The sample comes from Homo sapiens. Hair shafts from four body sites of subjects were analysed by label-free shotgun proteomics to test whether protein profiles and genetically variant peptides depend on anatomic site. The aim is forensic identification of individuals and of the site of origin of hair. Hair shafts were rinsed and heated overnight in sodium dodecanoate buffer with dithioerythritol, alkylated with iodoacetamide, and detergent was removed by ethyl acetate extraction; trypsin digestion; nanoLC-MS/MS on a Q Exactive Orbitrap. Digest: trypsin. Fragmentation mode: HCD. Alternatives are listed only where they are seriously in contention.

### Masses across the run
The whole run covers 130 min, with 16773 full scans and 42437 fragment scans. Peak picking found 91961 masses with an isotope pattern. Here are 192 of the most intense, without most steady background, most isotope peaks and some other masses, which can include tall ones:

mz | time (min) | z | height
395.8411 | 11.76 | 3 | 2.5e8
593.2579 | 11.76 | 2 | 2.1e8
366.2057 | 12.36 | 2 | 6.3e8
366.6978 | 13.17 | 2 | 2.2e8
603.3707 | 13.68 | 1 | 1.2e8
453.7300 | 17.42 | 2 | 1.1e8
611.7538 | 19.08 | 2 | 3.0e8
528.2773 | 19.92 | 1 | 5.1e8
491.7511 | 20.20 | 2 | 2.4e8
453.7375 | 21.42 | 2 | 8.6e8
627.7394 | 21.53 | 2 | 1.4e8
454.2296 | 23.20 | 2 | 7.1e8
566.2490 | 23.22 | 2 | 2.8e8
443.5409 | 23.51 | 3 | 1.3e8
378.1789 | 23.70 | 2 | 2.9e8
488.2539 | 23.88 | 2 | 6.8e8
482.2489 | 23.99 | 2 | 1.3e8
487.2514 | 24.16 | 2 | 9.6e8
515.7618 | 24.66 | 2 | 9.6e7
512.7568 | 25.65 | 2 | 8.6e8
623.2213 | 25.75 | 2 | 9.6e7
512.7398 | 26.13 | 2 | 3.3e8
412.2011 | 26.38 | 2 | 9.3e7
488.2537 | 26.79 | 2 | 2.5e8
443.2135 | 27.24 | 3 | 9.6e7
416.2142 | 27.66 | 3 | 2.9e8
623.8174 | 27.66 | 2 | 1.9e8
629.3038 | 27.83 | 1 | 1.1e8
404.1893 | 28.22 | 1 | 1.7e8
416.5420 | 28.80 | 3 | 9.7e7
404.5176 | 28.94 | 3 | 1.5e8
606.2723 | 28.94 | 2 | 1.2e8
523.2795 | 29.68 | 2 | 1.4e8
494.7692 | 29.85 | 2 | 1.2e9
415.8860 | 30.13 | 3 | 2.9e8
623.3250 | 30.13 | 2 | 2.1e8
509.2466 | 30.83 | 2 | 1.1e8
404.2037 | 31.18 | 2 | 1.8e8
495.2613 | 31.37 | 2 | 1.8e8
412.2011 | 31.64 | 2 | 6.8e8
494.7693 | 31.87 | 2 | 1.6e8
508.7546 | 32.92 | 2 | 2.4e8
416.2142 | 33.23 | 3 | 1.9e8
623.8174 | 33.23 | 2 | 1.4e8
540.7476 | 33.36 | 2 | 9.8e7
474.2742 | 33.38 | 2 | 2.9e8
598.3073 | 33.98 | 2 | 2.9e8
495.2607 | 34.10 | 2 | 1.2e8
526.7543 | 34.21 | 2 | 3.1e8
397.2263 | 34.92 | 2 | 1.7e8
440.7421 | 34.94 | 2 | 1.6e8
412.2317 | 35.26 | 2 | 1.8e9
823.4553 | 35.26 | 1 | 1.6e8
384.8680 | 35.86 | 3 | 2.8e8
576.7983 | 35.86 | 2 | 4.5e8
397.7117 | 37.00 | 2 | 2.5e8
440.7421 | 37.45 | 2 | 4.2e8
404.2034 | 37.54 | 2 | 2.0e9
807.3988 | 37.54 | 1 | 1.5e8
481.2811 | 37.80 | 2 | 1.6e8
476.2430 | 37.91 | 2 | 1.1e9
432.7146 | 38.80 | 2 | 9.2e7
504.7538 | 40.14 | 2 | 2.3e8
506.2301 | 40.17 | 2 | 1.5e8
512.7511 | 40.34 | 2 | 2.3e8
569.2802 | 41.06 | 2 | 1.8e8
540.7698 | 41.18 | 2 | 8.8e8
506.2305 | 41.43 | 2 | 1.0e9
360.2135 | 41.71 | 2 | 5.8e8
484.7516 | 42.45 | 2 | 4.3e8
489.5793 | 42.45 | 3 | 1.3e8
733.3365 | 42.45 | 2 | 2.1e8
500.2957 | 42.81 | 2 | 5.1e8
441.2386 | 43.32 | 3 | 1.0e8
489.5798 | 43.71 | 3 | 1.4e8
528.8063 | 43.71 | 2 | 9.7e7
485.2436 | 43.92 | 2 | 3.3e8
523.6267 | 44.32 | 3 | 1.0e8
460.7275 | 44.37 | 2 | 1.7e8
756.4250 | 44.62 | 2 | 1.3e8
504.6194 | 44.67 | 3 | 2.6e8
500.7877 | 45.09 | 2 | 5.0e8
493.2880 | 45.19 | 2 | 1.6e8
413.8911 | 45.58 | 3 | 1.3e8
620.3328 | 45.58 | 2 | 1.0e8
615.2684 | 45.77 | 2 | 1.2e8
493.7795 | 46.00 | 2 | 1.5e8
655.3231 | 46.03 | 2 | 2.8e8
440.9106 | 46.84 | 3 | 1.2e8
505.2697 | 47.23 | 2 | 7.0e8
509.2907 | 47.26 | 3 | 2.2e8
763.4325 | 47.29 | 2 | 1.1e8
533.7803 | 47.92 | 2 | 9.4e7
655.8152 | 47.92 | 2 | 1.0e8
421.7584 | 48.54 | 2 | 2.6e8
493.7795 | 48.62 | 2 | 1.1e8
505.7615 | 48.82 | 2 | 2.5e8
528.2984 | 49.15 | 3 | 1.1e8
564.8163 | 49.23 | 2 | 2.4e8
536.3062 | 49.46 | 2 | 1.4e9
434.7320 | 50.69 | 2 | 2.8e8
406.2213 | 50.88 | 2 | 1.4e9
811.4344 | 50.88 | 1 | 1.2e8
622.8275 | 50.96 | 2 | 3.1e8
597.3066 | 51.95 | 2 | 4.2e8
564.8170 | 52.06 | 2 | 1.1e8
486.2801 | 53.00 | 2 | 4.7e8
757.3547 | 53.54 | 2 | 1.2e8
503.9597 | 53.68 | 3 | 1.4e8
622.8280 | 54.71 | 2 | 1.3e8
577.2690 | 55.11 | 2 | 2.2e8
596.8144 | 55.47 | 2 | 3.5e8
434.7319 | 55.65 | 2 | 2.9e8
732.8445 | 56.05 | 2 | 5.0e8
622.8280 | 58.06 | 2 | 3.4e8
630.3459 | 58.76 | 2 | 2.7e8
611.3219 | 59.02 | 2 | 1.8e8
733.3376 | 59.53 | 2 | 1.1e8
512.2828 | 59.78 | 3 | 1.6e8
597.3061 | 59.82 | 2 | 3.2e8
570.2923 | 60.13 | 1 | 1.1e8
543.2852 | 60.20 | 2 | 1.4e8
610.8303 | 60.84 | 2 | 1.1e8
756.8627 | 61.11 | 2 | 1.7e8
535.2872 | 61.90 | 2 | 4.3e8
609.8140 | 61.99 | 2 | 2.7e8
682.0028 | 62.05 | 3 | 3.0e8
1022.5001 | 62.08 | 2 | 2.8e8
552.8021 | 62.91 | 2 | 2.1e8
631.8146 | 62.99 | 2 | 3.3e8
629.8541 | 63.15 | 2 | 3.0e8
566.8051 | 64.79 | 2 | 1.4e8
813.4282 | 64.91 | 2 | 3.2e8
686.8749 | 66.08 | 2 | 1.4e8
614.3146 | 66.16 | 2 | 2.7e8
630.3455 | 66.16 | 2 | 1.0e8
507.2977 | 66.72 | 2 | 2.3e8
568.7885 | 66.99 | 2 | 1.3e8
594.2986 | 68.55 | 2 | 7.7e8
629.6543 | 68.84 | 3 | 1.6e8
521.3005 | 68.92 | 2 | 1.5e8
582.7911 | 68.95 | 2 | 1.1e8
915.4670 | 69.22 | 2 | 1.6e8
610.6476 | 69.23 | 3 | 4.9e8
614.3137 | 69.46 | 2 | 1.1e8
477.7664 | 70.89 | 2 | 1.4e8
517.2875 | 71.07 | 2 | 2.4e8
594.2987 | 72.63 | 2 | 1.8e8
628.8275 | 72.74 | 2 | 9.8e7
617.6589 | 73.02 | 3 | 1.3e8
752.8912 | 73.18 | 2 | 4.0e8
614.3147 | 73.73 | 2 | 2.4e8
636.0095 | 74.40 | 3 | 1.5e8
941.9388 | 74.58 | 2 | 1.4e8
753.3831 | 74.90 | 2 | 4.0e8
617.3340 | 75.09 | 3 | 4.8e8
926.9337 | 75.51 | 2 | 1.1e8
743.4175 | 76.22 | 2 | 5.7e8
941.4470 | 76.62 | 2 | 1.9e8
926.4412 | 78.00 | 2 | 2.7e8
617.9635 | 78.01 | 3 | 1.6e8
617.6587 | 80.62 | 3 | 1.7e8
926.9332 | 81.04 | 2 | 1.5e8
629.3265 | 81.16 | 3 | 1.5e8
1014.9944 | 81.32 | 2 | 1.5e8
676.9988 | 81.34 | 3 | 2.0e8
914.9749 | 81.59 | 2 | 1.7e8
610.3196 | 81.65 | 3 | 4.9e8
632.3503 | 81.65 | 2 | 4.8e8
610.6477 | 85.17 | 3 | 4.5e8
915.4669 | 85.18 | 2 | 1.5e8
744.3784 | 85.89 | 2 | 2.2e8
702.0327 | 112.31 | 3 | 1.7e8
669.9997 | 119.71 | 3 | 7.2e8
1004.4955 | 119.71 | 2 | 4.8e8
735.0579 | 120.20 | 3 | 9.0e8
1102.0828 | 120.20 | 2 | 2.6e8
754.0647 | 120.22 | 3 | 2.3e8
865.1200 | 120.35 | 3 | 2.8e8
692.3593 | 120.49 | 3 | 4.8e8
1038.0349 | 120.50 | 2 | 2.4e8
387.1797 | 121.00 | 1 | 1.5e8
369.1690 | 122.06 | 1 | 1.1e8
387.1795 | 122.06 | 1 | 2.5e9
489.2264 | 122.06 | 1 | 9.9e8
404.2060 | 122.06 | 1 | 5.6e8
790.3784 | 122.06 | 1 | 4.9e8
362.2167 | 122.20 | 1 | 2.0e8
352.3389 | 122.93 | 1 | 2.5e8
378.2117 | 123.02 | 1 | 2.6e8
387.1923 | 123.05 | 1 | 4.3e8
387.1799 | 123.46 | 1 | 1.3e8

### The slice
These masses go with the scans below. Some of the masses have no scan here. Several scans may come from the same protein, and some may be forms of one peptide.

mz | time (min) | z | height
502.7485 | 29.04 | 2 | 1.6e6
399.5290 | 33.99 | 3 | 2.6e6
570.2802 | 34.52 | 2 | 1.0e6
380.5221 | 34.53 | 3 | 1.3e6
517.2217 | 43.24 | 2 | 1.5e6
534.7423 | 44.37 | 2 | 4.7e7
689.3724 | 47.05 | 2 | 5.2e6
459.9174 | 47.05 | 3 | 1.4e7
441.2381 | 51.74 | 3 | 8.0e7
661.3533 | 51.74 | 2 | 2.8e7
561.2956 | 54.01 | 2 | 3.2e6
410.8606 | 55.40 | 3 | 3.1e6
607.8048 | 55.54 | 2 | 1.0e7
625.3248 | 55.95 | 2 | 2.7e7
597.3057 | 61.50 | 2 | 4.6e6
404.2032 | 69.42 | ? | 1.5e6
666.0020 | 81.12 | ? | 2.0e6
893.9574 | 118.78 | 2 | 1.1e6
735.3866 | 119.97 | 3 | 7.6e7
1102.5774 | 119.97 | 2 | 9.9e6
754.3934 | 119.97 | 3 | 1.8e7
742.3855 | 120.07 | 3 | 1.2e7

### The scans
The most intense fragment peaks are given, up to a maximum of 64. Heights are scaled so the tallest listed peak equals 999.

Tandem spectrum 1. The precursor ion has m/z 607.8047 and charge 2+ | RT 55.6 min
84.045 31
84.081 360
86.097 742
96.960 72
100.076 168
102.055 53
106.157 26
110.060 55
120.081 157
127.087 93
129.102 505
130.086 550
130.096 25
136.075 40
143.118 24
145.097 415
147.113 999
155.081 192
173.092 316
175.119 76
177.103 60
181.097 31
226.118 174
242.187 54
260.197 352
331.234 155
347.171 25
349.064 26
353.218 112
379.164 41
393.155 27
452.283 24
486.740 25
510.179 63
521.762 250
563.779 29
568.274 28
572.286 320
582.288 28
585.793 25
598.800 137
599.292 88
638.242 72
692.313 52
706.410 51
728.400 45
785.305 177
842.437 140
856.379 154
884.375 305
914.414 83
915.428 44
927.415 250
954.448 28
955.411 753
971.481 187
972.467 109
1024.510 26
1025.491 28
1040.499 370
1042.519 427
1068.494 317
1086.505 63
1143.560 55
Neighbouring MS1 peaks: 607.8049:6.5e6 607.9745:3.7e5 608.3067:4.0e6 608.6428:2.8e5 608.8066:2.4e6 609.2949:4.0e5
Ions assigned:
147.113	y1 +K
260.197	y2 +L
331.234	y3 +A
728.400	y6 +E(+21.98)FV
842.437	y7 +N
971.481	y8 +E
1042.519	y9 +A
521.762	y9 2+
1143.560	y10 +T
572.286	y10 2+
173.092	b2 +AT
638.242	b6
785.305	b7 +F
884.375	b8 +V
955.411	b9 +A
1068.494	b10 +L
129.102	y1-H2O
130.086	y1-NH3
242.187	y2-H2O
954.448	y8-NH3
1024.510	y9-H2O
1025.491	y9-NH3
155.081	b2-H2O
226.118	b3-H2O
145.097	a2
856.379	a8
927.415	a9
1040.499	a10
598.800	prec-H2O 2+
599.292	prec-NH3 2+
84.045	E-H2O immonium
84.081	K-NH3 immonium
86.097	L/I immonium
102.055	E immonium
120.081	F immonium
Candidate sequences:
  ATAENEFVALK and a sodium ion in place of a proton (+21.982 Da), position not fixed by the fragments [fairly confident]

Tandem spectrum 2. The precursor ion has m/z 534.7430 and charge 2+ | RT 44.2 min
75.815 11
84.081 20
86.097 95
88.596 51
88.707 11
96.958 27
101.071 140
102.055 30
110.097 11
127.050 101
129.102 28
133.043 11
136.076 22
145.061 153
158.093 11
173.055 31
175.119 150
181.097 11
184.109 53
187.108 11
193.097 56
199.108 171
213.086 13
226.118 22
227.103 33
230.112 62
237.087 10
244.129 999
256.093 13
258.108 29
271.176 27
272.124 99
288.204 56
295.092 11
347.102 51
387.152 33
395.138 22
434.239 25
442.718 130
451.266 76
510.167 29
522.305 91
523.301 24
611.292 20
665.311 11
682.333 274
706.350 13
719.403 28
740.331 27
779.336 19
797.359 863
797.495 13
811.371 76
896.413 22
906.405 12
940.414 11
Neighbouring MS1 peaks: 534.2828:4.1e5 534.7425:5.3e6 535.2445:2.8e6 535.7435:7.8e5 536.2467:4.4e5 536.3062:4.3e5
Ions assigned:
175.119	y1 +R
288.204	y2 +L
451.266	y3 +Y
522.305	y4 +A
682.333	y5 +C(+57.02)
797.359	y6 +D
173.055	b1 +(+57.02)-D
272.124	b2 +V
387.152	b3 +D
158.093	y1-NH3
271.176	y2-NH3
434.239	y3-NH3
665.311	y5-NH3
145.061	a1
244.129	a2
347.102	int(DC(+57.02)A)
395.138	int(C(+57.02)AY)
510.167	int(DC(+57.02)AY)
86.097	L/I immonium
133.043	C(cam) immonium
136.076	Y immonium
Candidate sequences:
  (+57.02)-DVDC(+57.02)AYLR [leaning]
  D(+57.02)VDC(+57.02)AYLR [doubtful]
The fragments leave the site open.

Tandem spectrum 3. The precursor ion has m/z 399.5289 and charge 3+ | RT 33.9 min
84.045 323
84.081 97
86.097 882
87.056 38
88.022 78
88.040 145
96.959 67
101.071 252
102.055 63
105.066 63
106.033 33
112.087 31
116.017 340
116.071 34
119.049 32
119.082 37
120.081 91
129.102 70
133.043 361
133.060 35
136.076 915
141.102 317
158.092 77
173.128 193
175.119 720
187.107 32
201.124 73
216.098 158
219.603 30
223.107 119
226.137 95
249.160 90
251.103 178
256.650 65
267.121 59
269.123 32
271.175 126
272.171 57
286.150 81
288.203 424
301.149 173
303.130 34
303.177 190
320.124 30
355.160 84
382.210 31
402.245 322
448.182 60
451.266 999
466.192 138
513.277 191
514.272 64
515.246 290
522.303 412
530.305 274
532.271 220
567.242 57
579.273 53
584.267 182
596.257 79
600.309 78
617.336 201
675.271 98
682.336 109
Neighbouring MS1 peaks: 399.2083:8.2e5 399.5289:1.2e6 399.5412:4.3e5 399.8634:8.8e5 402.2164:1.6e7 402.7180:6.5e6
Ions assigned:
175.119	y1 +R
288.203	y2 +L
451.266	y3 +Y
226.137	y3 2+
522.303	y4 +A
682.336	y5 +C(+57.02)
301.149	b2 +KD(+57.02)
515.246	b4 +VD
675.271	b5 +C(+57.02)
158.092	y1-NH3
271.175	y2-NH3
382.210	b3-H2O
84.081	K-NH3 immonium
86.097	L/I immonium
88.040	D immonium
112.087	R-NH3 immonium
133.043	C(cam) immonium
136.076	Y immonium
Candidate sequences:
  KD(+57.02)VDC(+57.02)AYLR [tentative]
  (+57.02)-KDVDC(+57.02)AYLR [doubtful]
The fragments leave the site open.

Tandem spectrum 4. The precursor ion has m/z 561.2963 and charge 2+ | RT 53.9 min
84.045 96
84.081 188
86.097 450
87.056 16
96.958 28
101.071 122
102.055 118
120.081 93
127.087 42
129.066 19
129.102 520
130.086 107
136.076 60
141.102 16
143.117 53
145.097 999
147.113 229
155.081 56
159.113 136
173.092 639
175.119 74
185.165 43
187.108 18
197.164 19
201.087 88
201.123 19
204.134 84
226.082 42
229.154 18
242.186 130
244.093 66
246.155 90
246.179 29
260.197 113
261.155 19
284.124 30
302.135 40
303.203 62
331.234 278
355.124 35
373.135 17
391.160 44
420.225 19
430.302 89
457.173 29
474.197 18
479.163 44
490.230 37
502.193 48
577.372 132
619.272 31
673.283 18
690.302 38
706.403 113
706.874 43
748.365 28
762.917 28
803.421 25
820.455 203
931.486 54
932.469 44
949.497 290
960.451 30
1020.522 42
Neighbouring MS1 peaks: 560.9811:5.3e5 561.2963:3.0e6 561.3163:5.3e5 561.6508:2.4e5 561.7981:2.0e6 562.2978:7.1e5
Compared with scan 1, this peptide measures about 93.02 Da lighter. Shared peaks include scan 1's y1, y2 and y3. Moved by the same mass: scan 1's y9 to 949.497 (y8 here).
Ions assigned:
147.113	y1 +K
260.197	y2 +L
331.234	y3 +A
430.302	y4 +V
577.372	y5 +F
820.455	y7 +NE
949.497	y8 +E
173.092	b2 +TA
302.135	b3 +E
129.102	y1-H2O
130.086	y1-NH3
242.186	y2-H2O
931.486	y8-H2O
932.469	y8-NH3
155.081	b2-H2O
284.124	b3-H2O
145.097	a2
201.087	int(AE)
226.082	int(EN-H2O)
244.093	int(EN)
355.124	int(ENE-H2O)
373.135	int(ENE)
391.160	int(NEF)
490.230	int(NEFV)
84.045	E-H2O immonium
84.081	K-NH3 immonium
86.097	L/I immonium
87.056	N immonium
102.055	E immonium
120.081	F immonium
Candidate sequences:
  TAENEFVALK [confident]

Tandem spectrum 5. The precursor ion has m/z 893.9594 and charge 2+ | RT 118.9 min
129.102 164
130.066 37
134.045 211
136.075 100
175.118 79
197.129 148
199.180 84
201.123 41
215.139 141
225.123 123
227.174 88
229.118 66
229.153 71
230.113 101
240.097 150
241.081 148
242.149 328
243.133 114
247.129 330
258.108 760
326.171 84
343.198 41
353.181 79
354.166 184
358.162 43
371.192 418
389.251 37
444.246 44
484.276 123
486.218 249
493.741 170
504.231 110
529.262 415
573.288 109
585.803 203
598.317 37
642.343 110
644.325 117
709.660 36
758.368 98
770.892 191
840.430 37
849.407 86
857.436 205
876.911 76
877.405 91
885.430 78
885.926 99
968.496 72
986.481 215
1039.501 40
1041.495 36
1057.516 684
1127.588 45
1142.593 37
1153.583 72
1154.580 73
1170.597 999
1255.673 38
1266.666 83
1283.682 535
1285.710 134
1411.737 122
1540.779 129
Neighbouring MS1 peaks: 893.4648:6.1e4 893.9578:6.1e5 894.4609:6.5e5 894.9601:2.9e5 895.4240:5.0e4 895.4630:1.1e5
Ions assigned:
134.045	y1 +D
247.129	y2 +I
504.231	y4 +QE
444.246	b4
573.288	b5 +E
644.325	b6 +A
758.368	b7 +N
857.436	b8 +V
986.481	b9 +E
493.741	b9 2+
1057.516	b10 +A
529.262	b10 2+
1170.597	b11 +L
585.803	b11 2+
1283.682	b12 +I
642.343	b12 2+
1411.737	b13 +Q
1540.779	b14 +E
770.892	b14 2+
229.118	y2-H2O
358.162	y3-H2O
486.218	y4-H2O
1039.501	b10-H2O
1153.583	b11-NH3
1266.666	b12-NH3
199.180	int(LI-CO)
215.139	int(LE-CO)
225.123	int(LE-H2O)
227.174	int(LI)
230.113	int(QE-CO)
240.097	int(QE-H2O)
242.149	int(IQ)
243.133	int(LE)
258.108	int(QE)
353.181	int(IQE-H2O)
371.192	int(IQE)
484.276	int(LIQE)
1154.580	b11-NH3 M+1
Candidate sequences:
  KSDLEANVEALIQEID [confident]

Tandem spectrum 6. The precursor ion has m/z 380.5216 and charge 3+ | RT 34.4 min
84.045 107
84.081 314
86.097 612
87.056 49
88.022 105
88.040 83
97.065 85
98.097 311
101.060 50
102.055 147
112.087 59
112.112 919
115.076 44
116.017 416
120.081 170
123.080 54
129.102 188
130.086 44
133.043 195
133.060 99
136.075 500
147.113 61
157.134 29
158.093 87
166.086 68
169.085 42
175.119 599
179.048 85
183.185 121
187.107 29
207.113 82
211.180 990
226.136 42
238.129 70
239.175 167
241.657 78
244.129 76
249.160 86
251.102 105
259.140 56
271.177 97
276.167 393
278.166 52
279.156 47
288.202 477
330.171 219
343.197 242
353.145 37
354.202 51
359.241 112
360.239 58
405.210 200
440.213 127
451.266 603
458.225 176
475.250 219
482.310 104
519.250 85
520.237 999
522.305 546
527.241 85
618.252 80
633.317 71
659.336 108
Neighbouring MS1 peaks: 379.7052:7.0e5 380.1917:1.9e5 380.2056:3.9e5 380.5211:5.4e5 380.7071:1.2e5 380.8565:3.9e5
Ions assigned:
175.119	y1 +R
288.202	y2 +L
451.266	y3 +Y
226.136	y3 2+
522.305	y4 +A
244.129	b2 +KD
343.197	b3 +V
458.225	b4 +D
618.252	b5 +C(+57.02)
158.093	y1-NH3
271.177	y2-NH3
440.213	b4-H2O
84.081	K-NH3 immonium
86.097	L/I immonium
88.040	D immonium
112.087	R-NH3 immonium
133.043	C(cam) immonium
136.075	Y immonium
Candidate sequences:
  KDVDC(+57.02)AYLR [confident]

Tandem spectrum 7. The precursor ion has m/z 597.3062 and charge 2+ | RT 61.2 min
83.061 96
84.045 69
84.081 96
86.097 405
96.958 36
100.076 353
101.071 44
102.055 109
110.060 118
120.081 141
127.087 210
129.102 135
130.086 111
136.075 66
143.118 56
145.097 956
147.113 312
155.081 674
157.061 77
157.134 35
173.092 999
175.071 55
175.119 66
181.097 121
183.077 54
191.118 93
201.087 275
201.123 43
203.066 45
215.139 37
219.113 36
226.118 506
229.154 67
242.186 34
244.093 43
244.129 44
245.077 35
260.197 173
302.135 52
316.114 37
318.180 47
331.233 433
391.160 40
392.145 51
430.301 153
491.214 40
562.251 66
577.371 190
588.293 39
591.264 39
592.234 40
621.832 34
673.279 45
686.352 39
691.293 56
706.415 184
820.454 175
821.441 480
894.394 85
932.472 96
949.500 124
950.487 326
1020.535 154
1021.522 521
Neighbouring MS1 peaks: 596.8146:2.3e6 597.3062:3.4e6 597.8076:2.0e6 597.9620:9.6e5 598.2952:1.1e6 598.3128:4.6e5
Against scan 1, this peptide measures about 21.00 Da lighter. Recurring here: scan 1's b2, y1, y2 and y3. Shifted by that mass: scan 1's y7 to 821.441, y8 to 950.487, y9 to 1021.522.
Ions assigned:
147.113	y1 +K
260.197	y2 +L
331.233	y3 +A
430.301	y4 +V
577.371	y5 +F
706.415	y6 +E
821.441	y7 +N(+0.98)
950.487	y8 +E
1021.522	y9 +A
173.092	b2 +AT
244.129	b3 +A
129.102	y1-H2O
130.086	y1-NH3
242.186	y2-H2O
932.472	y8-H2O
155.081	b2-H2O
226.118	b3-H2O
145.097	a2
183.077	int(AE-H2O)
201.087	int(AE)
245.077	int(EN(+0.98))
302.135	int(TAE)
316.114	int(AEN(+0.98))
318.180	int(FVA)
392.145	int(N(+0.98)EF)
491.214	int(N(+0.98)EFV)
84.045	E-H2O immonium
84.081	K-NH3 immonium
86.097	L/I immonium
102.055	E immonium
120.081	F immonium
Candidate sequences:
  ATAEN(+0.98)EFVALK [confident]

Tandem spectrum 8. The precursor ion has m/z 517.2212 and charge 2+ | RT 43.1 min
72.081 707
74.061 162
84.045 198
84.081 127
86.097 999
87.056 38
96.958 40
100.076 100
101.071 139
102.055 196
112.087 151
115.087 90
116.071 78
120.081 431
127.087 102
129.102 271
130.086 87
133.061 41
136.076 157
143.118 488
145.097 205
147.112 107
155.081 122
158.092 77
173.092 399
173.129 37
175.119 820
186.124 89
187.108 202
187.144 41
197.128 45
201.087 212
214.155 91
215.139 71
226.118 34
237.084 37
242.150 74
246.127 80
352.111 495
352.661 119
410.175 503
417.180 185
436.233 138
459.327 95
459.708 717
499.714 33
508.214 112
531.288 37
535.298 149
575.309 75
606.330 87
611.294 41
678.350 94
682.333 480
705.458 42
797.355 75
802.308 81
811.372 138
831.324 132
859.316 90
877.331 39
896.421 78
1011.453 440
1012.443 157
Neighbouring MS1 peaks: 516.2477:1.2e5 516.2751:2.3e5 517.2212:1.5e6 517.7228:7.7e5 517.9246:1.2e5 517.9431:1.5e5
Compared with scan 6, this peptide measures about 106.12 Da lighter. Shared peaks include scan 6's y1. Shifted by that mass: scan 6's b3 to 237.084 (b2 here), b4 to 352.111 (b3 here).
Ions assigned:
175.119	y1 +R
682.333	y5
797.355	y6 +D
896.421	y7 +V
237.084	b2 +D(+21.98)V
352.111	b3 +D
158.092	y1-NH3
508.214	prec-H2O 2+
72.081	V immonium
86.097	L/I immonium
112.087	R-NH3 immonium
136.076	Y immonium
Candidate sequences:
  DVDC(+57.02)AYLR with a sodium ion in place of a proton (+21.982 Da); the site is not settled [fairly confident]

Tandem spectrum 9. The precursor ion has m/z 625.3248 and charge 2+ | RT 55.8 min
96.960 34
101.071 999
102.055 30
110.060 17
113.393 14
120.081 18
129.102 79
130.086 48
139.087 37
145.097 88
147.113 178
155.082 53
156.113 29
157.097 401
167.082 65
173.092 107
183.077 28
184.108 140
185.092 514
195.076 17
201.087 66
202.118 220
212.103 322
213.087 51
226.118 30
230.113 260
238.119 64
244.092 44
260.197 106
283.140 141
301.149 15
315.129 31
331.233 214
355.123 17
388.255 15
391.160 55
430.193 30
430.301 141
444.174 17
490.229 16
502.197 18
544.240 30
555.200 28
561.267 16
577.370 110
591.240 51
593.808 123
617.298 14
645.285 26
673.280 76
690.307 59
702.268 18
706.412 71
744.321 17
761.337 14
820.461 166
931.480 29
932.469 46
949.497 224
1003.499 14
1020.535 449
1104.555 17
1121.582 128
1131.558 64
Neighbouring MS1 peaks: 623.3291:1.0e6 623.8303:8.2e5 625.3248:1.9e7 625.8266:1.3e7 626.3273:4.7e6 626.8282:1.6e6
Compared with scan 1, the neutral mass is about 35.04 Da heavier. Recurring here: scan 1's y1, y2 and y3. Moved by the same mass: that scan's b6 to 673.280.
Ions assigned:
147.113	y1 +K
260.197	y2 +L
331.233	y3 +A
430.301	y4 +V
577.370	y5 +F
706.412	y6 +E
820.461	y7 +N
949.497	y8 +E
1020.535	y9 +A
1121.582	y10 +T
230.113	b2 +(+57.02)-AT
301.149	b3 +A
430.193	b4 +E
544.240	b5 +N
673.280	b6 +E
129.102	y1-H2O
130.086	y1-NH3
931.480	y8-H2O
932.469	y8-NH3
1003.499	y9-NH3
1104.555	y10-NH3
212.103	b2-H2O
283.140	b3-H2O
101.071	a1
202.118	a2
645.285	a6
145.097	int(TA-CO)
155.082	int(TA-H2O)
173.092	int(TA)
183.077	int(AE-H2O)
201.087	int(AE)
244.092	int(EN)
315.129	int(AEN)
391.160	int(NEF)
444.174	int(AENE)
490.229	int(NEFV)
102.055	E immonium
120.081	F immonium
Candidate sequences:
  (+57.02)-ATAENEFVALK [leaning]

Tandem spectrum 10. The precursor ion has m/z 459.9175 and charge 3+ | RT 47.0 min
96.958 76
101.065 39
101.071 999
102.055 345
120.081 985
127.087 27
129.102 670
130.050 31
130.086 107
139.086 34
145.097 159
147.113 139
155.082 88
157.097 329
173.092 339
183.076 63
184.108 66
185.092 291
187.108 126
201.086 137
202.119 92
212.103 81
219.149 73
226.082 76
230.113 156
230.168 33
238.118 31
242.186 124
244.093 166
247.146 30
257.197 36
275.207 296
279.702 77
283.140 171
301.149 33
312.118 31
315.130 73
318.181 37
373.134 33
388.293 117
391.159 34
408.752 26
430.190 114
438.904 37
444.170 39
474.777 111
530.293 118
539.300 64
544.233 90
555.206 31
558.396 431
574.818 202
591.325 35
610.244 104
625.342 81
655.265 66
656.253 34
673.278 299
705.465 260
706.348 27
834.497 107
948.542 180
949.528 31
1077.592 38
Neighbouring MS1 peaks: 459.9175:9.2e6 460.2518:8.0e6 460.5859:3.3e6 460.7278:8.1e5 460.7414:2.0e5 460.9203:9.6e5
Ions assigned:
147.113	y1 +K
275.207	y2 +K
388.293	y3 +L
230.168	y4 2+ +A
558.396	y5 +V
279.702	y5 2+
705.465	y6 +F
948.542	y8 +NE
474.777	y8 2+
1077.592	y9 +E
539.300	y9 2+
574.818	y10 2+ +A
625.342	y11 2+ +T
230.113	b2 +(+57.02)-AT
301.149	b3 +A
430.190	b4 +E
544.233	b5 +N
673.278	b6 +E
129.102	y1-H2O
130.086	y1-NH3
257.197	y2-H2O
408.752	y7-H2O 2+
530.293	y9-H2O 2+
212.103	b2-H2O
283.140	b3-H2O
655.265	b6-H2O
656.253	b6-NH3
101.071	a1
202.119	a2
145.097	int(TA-CO)
155.082	int(TA-H2O)
173.092	int(TA)
183.076	int(AE-H2O)
201.086	int(AE)
226.082	int(EN-H2O)
242.186	int(LK)
244.093	int(EN)
315.130	int(AEN)
318.181	int(FVA)
373.134	int(ENE)
391.159	int(NEF)
444.170	int(AENE)
102.055	E immonium
120.081	F immonium
Candidate sequences:
  (+57.02)-ATAENEFVALKK [fairly confident]

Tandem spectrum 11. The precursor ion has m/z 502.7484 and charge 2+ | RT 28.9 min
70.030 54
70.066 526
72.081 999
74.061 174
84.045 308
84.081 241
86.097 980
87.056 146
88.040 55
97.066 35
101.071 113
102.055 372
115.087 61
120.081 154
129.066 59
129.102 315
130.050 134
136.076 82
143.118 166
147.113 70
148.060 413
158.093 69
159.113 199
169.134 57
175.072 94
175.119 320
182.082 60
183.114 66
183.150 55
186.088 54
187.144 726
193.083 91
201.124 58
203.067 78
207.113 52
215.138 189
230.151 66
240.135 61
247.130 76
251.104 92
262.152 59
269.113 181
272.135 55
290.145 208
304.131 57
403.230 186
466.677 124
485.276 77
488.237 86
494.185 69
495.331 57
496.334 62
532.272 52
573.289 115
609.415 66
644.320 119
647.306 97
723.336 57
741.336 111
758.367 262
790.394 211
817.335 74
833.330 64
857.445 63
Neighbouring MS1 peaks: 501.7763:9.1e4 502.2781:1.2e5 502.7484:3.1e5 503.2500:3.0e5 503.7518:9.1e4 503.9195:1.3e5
Relative to scan 5, this peptide measures about 782.42 Da lighter. Shared peaks include that scan's b5, b6, b7 and b8.
Ions assigned:
148.060	y1 +E
247.130	y2 +V
573.289	b5
644.320	b6 +A
758.367	b7 +N
857.445	b8 +V
130.050	y1-H2O
741.336	b7-NH3
72.081	V immonium
84.045	E-H2O immonium
84.081	K-NH3 immonium
86.097	L/I immonium
87.056	N immonium
88.040	D immonium
102.055	E immonium
Candidate sequences:
  KSDLEANVE [fairly confident]

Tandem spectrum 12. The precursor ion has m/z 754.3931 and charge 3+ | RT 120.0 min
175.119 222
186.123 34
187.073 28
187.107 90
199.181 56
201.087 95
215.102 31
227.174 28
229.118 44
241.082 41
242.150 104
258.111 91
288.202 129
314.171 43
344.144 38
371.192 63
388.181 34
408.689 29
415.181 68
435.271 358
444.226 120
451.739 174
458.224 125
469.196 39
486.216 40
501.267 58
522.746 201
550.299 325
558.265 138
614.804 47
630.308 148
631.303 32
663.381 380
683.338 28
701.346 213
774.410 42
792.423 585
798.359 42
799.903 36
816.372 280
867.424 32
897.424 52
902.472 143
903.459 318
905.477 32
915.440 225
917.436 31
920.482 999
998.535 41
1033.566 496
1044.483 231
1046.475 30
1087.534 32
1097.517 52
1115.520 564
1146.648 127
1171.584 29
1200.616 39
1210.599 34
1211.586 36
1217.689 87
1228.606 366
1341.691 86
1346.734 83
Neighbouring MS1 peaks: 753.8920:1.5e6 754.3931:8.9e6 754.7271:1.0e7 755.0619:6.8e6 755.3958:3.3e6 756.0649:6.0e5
Ions assigned:
175.119	y1 +R
288.202	y2 +L
435.271	y3 +F
550.299	y4 +D
663.381	y5 +I
792.423	y6 +E
920.482	y7 +Q
1033.566	y8 +I
1146.648	y9 +L
1217.689	y10 +A
1346.734	y11 +E
816.372	b7
408.689	b7 2+
915.440	b8 +V
458.224	b8 2+
1044.483	b9 +E
522.746	b9 2+
1115.520	b10 +A
558.265	b10 2+
1228.606	b11 +L
614.804	b11 2+
1341.691	b12 +I
799.903	b14 2+ +QE
774.410	y6-H2O
902.472	y7-H2O
903.459	y7-NH3
451.739	y7-H2O 2+
798.359	b7-H2O
897.424	b8-H2O
1097.517	b10-H2O
1210.599	b11-H2O
1211.586	b11-NH3
1200.616	a11
199.181	int(LI-CO)
201.087	int(EA)
227.174	int(LI)
229.118	int(DL)
242.150	int(IQ)
314.171	int(LEA)
371.192	int(IQE)
486.216	int(QEID)
Candidate sequences:
  K(+58.01)SDLEANVEALIQEIDFLR [leaning]

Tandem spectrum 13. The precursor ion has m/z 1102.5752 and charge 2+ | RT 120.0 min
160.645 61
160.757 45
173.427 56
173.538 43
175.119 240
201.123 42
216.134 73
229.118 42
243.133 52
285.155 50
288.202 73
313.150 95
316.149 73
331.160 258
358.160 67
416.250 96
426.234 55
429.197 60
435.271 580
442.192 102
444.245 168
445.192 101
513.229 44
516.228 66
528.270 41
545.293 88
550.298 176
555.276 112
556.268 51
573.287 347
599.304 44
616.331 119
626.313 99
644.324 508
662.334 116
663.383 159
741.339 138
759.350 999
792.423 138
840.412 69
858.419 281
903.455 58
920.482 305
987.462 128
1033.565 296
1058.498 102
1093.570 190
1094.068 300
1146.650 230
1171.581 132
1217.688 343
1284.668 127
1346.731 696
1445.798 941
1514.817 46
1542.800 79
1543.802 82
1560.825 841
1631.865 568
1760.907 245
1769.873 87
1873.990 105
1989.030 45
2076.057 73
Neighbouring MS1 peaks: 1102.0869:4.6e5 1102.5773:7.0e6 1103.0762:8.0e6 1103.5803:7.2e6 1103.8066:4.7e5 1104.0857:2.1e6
Compared with scan 5, the neutral mass is about 417.23 Da heavier. Shared peaks include that scan's b4, b5 and b6.
Ions assigned:
175.119	y1 +R
288.202	y2 +L
435.271	y3 +F
550.298	y4 +D
663.383	y5 +I
792.423	y6 +E
920.482	y7 +Q
1033.565	y8 +I
1146.650	y9 +L
1217.688	y10 +A
1346.731	y11 +E
1445.798	y12 +V
1560.825	y13 +N(+0.98)
1631.865	y14 +A
1760.907	y15 +E
1873.990	y16 +L
1989.030	y17 +D
2076.057	y18 +S
216.134	b2 +KS
331.160	b3 +D
444.245	b4 +L
573.287	b5 +E
644.324	b6 +A
759.350	b7 +N(+0.98)
858.419	b8 +V
987.462	b9 +E
1058.498	b10 +A
1171.581	b11 +L
1284.668	b12 +I
1769.873	b16
903.455	y7-NH3
1543.802	y13-NH3
313.150	b3-H2O
426.234	b4-H2O
555.276	b5-H2O
626.313	b6-H2O
741.339	b7-H2O
840.412	b8-H2O
416.250	a4
545.293	a5
616.331	a6
1093.570	prec-H2O 2+
1094.068	prec-NH3 2+
201.123	int(DL-CO)
229.118	int(DL)
243.133	int(LE)
316.149	int(SDL)
358.160	int(DLE)
429.197	int(DLEA)
445.192	int(SDLE)
Candidate sequences:
  KSDLEAN(+0.98)VEALIQEIDFLR [confident]

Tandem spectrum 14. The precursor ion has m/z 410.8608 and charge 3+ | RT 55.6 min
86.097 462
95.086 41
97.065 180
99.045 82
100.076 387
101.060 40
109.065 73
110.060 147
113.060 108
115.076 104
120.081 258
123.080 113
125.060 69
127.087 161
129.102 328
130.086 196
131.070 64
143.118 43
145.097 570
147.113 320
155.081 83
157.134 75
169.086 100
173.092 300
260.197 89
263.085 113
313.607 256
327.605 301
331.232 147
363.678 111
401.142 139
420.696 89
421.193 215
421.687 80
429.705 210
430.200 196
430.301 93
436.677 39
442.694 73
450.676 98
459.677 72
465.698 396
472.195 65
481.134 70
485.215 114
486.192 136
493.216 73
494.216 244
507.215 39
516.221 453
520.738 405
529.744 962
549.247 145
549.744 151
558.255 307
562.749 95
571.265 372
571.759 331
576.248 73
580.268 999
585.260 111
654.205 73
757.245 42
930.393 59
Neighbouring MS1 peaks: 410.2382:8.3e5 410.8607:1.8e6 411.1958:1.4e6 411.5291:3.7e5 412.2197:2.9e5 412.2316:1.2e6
Compared with scan 1, the neutral mass is about 15.97 Da heavier. Recurring here: scan 1's b2, y1, y2 and y3. Shifted by that mass, divided by the ion's charge: scan 1's b6 to 654.205, y9 2+ to 529.744, y10 2+ to 580.268.
Ions assigned:
147.113	y1 +K
260.197	y2 +L
331.232	y3 +A
430.301	y4 +V
429.705	y7 2+ +NE(+37.95)F
529.744	y9 2+ +AE
580.268	y10 2+ +T
173.092	b2 +AT
654.205	b6
129.102	y1-H2O
130.086	y1-NH3
363.678	y6-H2O 2+
420.696	y7-H2O 2+
421.193	y7-NH3 2+
520.738	y9-H2O 2+
571.265	y10-H2O 2+
571.759	y10-NH3 2+
155.081	b2-H2O
145.097	a2
86.097	L/I immonium
120.081	F immonium
Candidate sequences:
  ATAENEFVALK, carrying a calcium ion in place of two protons (+37.947 Da) at an undetermined site [fairly confident]

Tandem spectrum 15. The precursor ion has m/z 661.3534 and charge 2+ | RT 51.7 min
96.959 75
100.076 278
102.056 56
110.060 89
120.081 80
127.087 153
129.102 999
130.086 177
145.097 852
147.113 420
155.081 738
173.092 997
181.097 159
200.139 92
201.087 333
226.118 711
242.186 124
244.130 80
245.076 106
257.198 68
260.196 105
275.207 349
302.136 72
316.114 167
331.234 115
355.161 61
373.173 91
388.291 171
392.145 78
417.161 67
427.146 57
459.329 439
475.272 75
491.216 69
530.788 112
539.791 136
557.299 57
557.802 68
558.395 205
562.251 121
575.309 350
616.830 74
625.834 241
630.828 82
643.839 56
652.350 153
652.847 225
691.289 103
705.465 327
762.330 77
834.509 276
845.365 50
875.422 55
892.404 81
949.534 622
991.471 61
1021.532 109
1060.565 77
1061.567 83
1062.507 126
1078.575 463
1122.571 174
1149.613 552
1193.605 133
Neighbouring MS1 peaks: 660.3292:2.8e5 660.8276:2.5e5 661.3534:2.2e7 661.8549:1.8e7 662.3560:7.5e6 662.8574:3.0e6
Compared with scan 10, the neutral mass is about 56.04 Da lighter. The peaks in common include that scan's y1, y2, y3, y5 and y6.
Ions assigned:
147.113	y1 +K
275.207	y2 +K
388.291	y3 +L
459.329	y4 +A
558.395	y5 +V
705.465	y6 +F
834.509	y7 +E
949.534	y8 +N(+0.98)
475.272	y8 2+
1078.575	y9 +E
539.791	y9 2+
1149.613	y10 +A
575.309	y10 2+
625.834	y11 2+ +T
173.092	b2 +AT
244.130	b3 +A
373.173	b4 +E
129.102	y1-H2O
130.086	y1-NH3
257.198	y2-H2O
1060.565	y9-H2O
530.788	y9-H2O 2+
616.830	y11-H2O 2+
155.081	b2-H2O
226.118	b3-H2O
355.161	b4-H2O
845.365	b8-H2O
145.097	a2
652.350	prec-H2O 2+
201.087	int(AE)
242.186	int(LK)
245.076	int(EN(+0.98))
302.136	int(TAE)
316.114	int(AEN(+0.98))
392.145	int(N(+0.98)EF)
417.161	int(TAEN(+0.98))
491.216	int(N(+0.98)EFV)
102.056	E immonium
120.081	F immonium
652.847	prec-H2O 2+ M+1
1061.567	y9-H2O M+1
Candidate sequences:
  ATAEN(+0.98)EFVALKK [confident]

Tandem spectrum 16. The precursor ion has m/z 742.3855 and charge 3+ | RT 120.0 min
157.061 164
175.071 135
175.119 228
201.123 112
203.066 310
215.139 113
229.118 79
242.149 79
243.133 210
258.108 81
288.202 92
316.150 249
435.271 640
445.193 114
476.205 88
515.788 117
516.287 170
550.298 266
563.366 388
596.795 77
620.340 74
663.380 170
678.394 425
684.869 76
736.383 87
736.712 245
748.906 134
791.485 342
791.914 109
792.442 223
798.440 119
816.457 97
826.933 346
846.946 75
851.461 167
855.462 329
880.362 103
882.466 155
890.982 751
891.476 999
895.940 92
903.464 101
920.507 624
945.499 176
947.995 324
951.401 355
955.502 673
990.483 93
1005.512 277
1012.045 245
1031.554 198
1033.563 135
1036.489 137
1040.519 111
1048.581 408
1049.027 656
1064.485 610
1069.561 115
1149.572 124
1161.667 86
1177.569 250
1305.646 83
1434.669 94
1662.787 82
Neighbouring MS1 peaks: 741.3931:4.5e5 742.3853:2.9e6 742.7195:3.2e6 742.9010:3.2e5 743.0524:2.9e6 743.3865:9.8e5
Ions assigned: no assignments
Candidate sequences: not identified

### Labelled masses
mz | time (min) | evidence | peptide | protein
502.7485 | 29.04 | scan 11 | KSDLEANVE | KRT86 (or a close relative)
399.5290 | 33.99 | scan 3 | KD(+57.02)VDC(+57.02)AYLR (only a guess) | KRT86 (or a close relative), if the peptide is right
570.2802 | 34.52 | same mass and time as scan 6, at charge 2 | KDVDC(+57.02)AYLR | KRT86 (or a close relative)
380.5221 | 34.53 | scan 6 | KDVDC(+57.02)AYLR | KRT86 (or a close relative)
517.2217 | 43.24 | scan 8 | DVDC(+57.02)AYLR with a sodium ion in place of a proton (+21.982 Da); the site is not settled | KRT86 (or a close relative)
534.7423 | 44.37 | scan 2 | (+57.02)-DVDC(+57.02)AYLR (site uncertain) | KRT86 (or a close relative)
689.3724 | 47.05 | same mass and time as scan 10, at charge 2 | (+57.02)-ATAENEFVALKK | KRT86 (or a close relative)
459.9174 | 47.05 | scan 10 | (+57.02)-ATAENEFVALKK | KRT86 (or a close relative)
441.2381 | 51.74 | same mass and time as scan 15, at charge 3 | ATAEN(+0.98)EFVALKK | KRT86 (or a close relative)
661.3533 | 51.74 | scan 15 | ATAEN(+0.98)EFVALKK | KRT86 (or a close relative)
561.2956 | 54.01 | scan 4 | TAENEFVALK | KRT86 (or a close relative)
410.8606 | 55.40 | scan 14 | ATAENEFVALK, carrying a calcium ion in place of two protons (+37.947 Da) at an undetermined site | KRT86 (or a close relative)
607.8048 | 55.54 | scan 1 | ATAENEFVALK and a sodium ion in place of a proton (+21.982 Da), position not fixed by the fragments | KRT86 (or a close relative)
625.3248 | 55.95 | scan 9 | (+57.02)-ATAENEFVALK (uncertain) | KRT86 (or a close relative), if the peptide is right
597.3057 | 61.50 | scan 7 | ATAEN(+0.98)EFVALK | KRT86 (or a close relative)
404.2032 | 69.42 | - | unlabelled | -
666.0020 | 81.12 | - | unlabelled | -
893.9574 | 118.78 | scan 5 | KSDLEANVEALIQEID | KRT86 (or a close relative)
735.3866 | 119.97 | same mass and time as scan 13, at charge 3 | KSDLEAN(+0.98)VEALIQEIDFLR | KRT86 (or a close relative)
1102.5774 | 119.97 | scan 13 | KSDLEAN(+0.98)VEALIQEIDFLR | KRT86 (or a close relative)
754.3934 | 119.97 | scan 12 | K(+58.01)SDLEANVEALIQEIDFLR (uncertain) | KRT86 (or a close relative), if the peptide is right
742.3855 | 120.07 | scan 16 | unlabelled | -

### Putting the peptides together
- Scans 1, 2, 4, 5, 6, 7, 8, 10, 11, 13, 14 and 15: 8 peptides of Keratin, type II cuticular Hb6 (KRT86, O43790). These scans cover residues 202-240 of its 486 residues. Each could also come from a close relative. Scans 3, 9 and 12 may belong here too.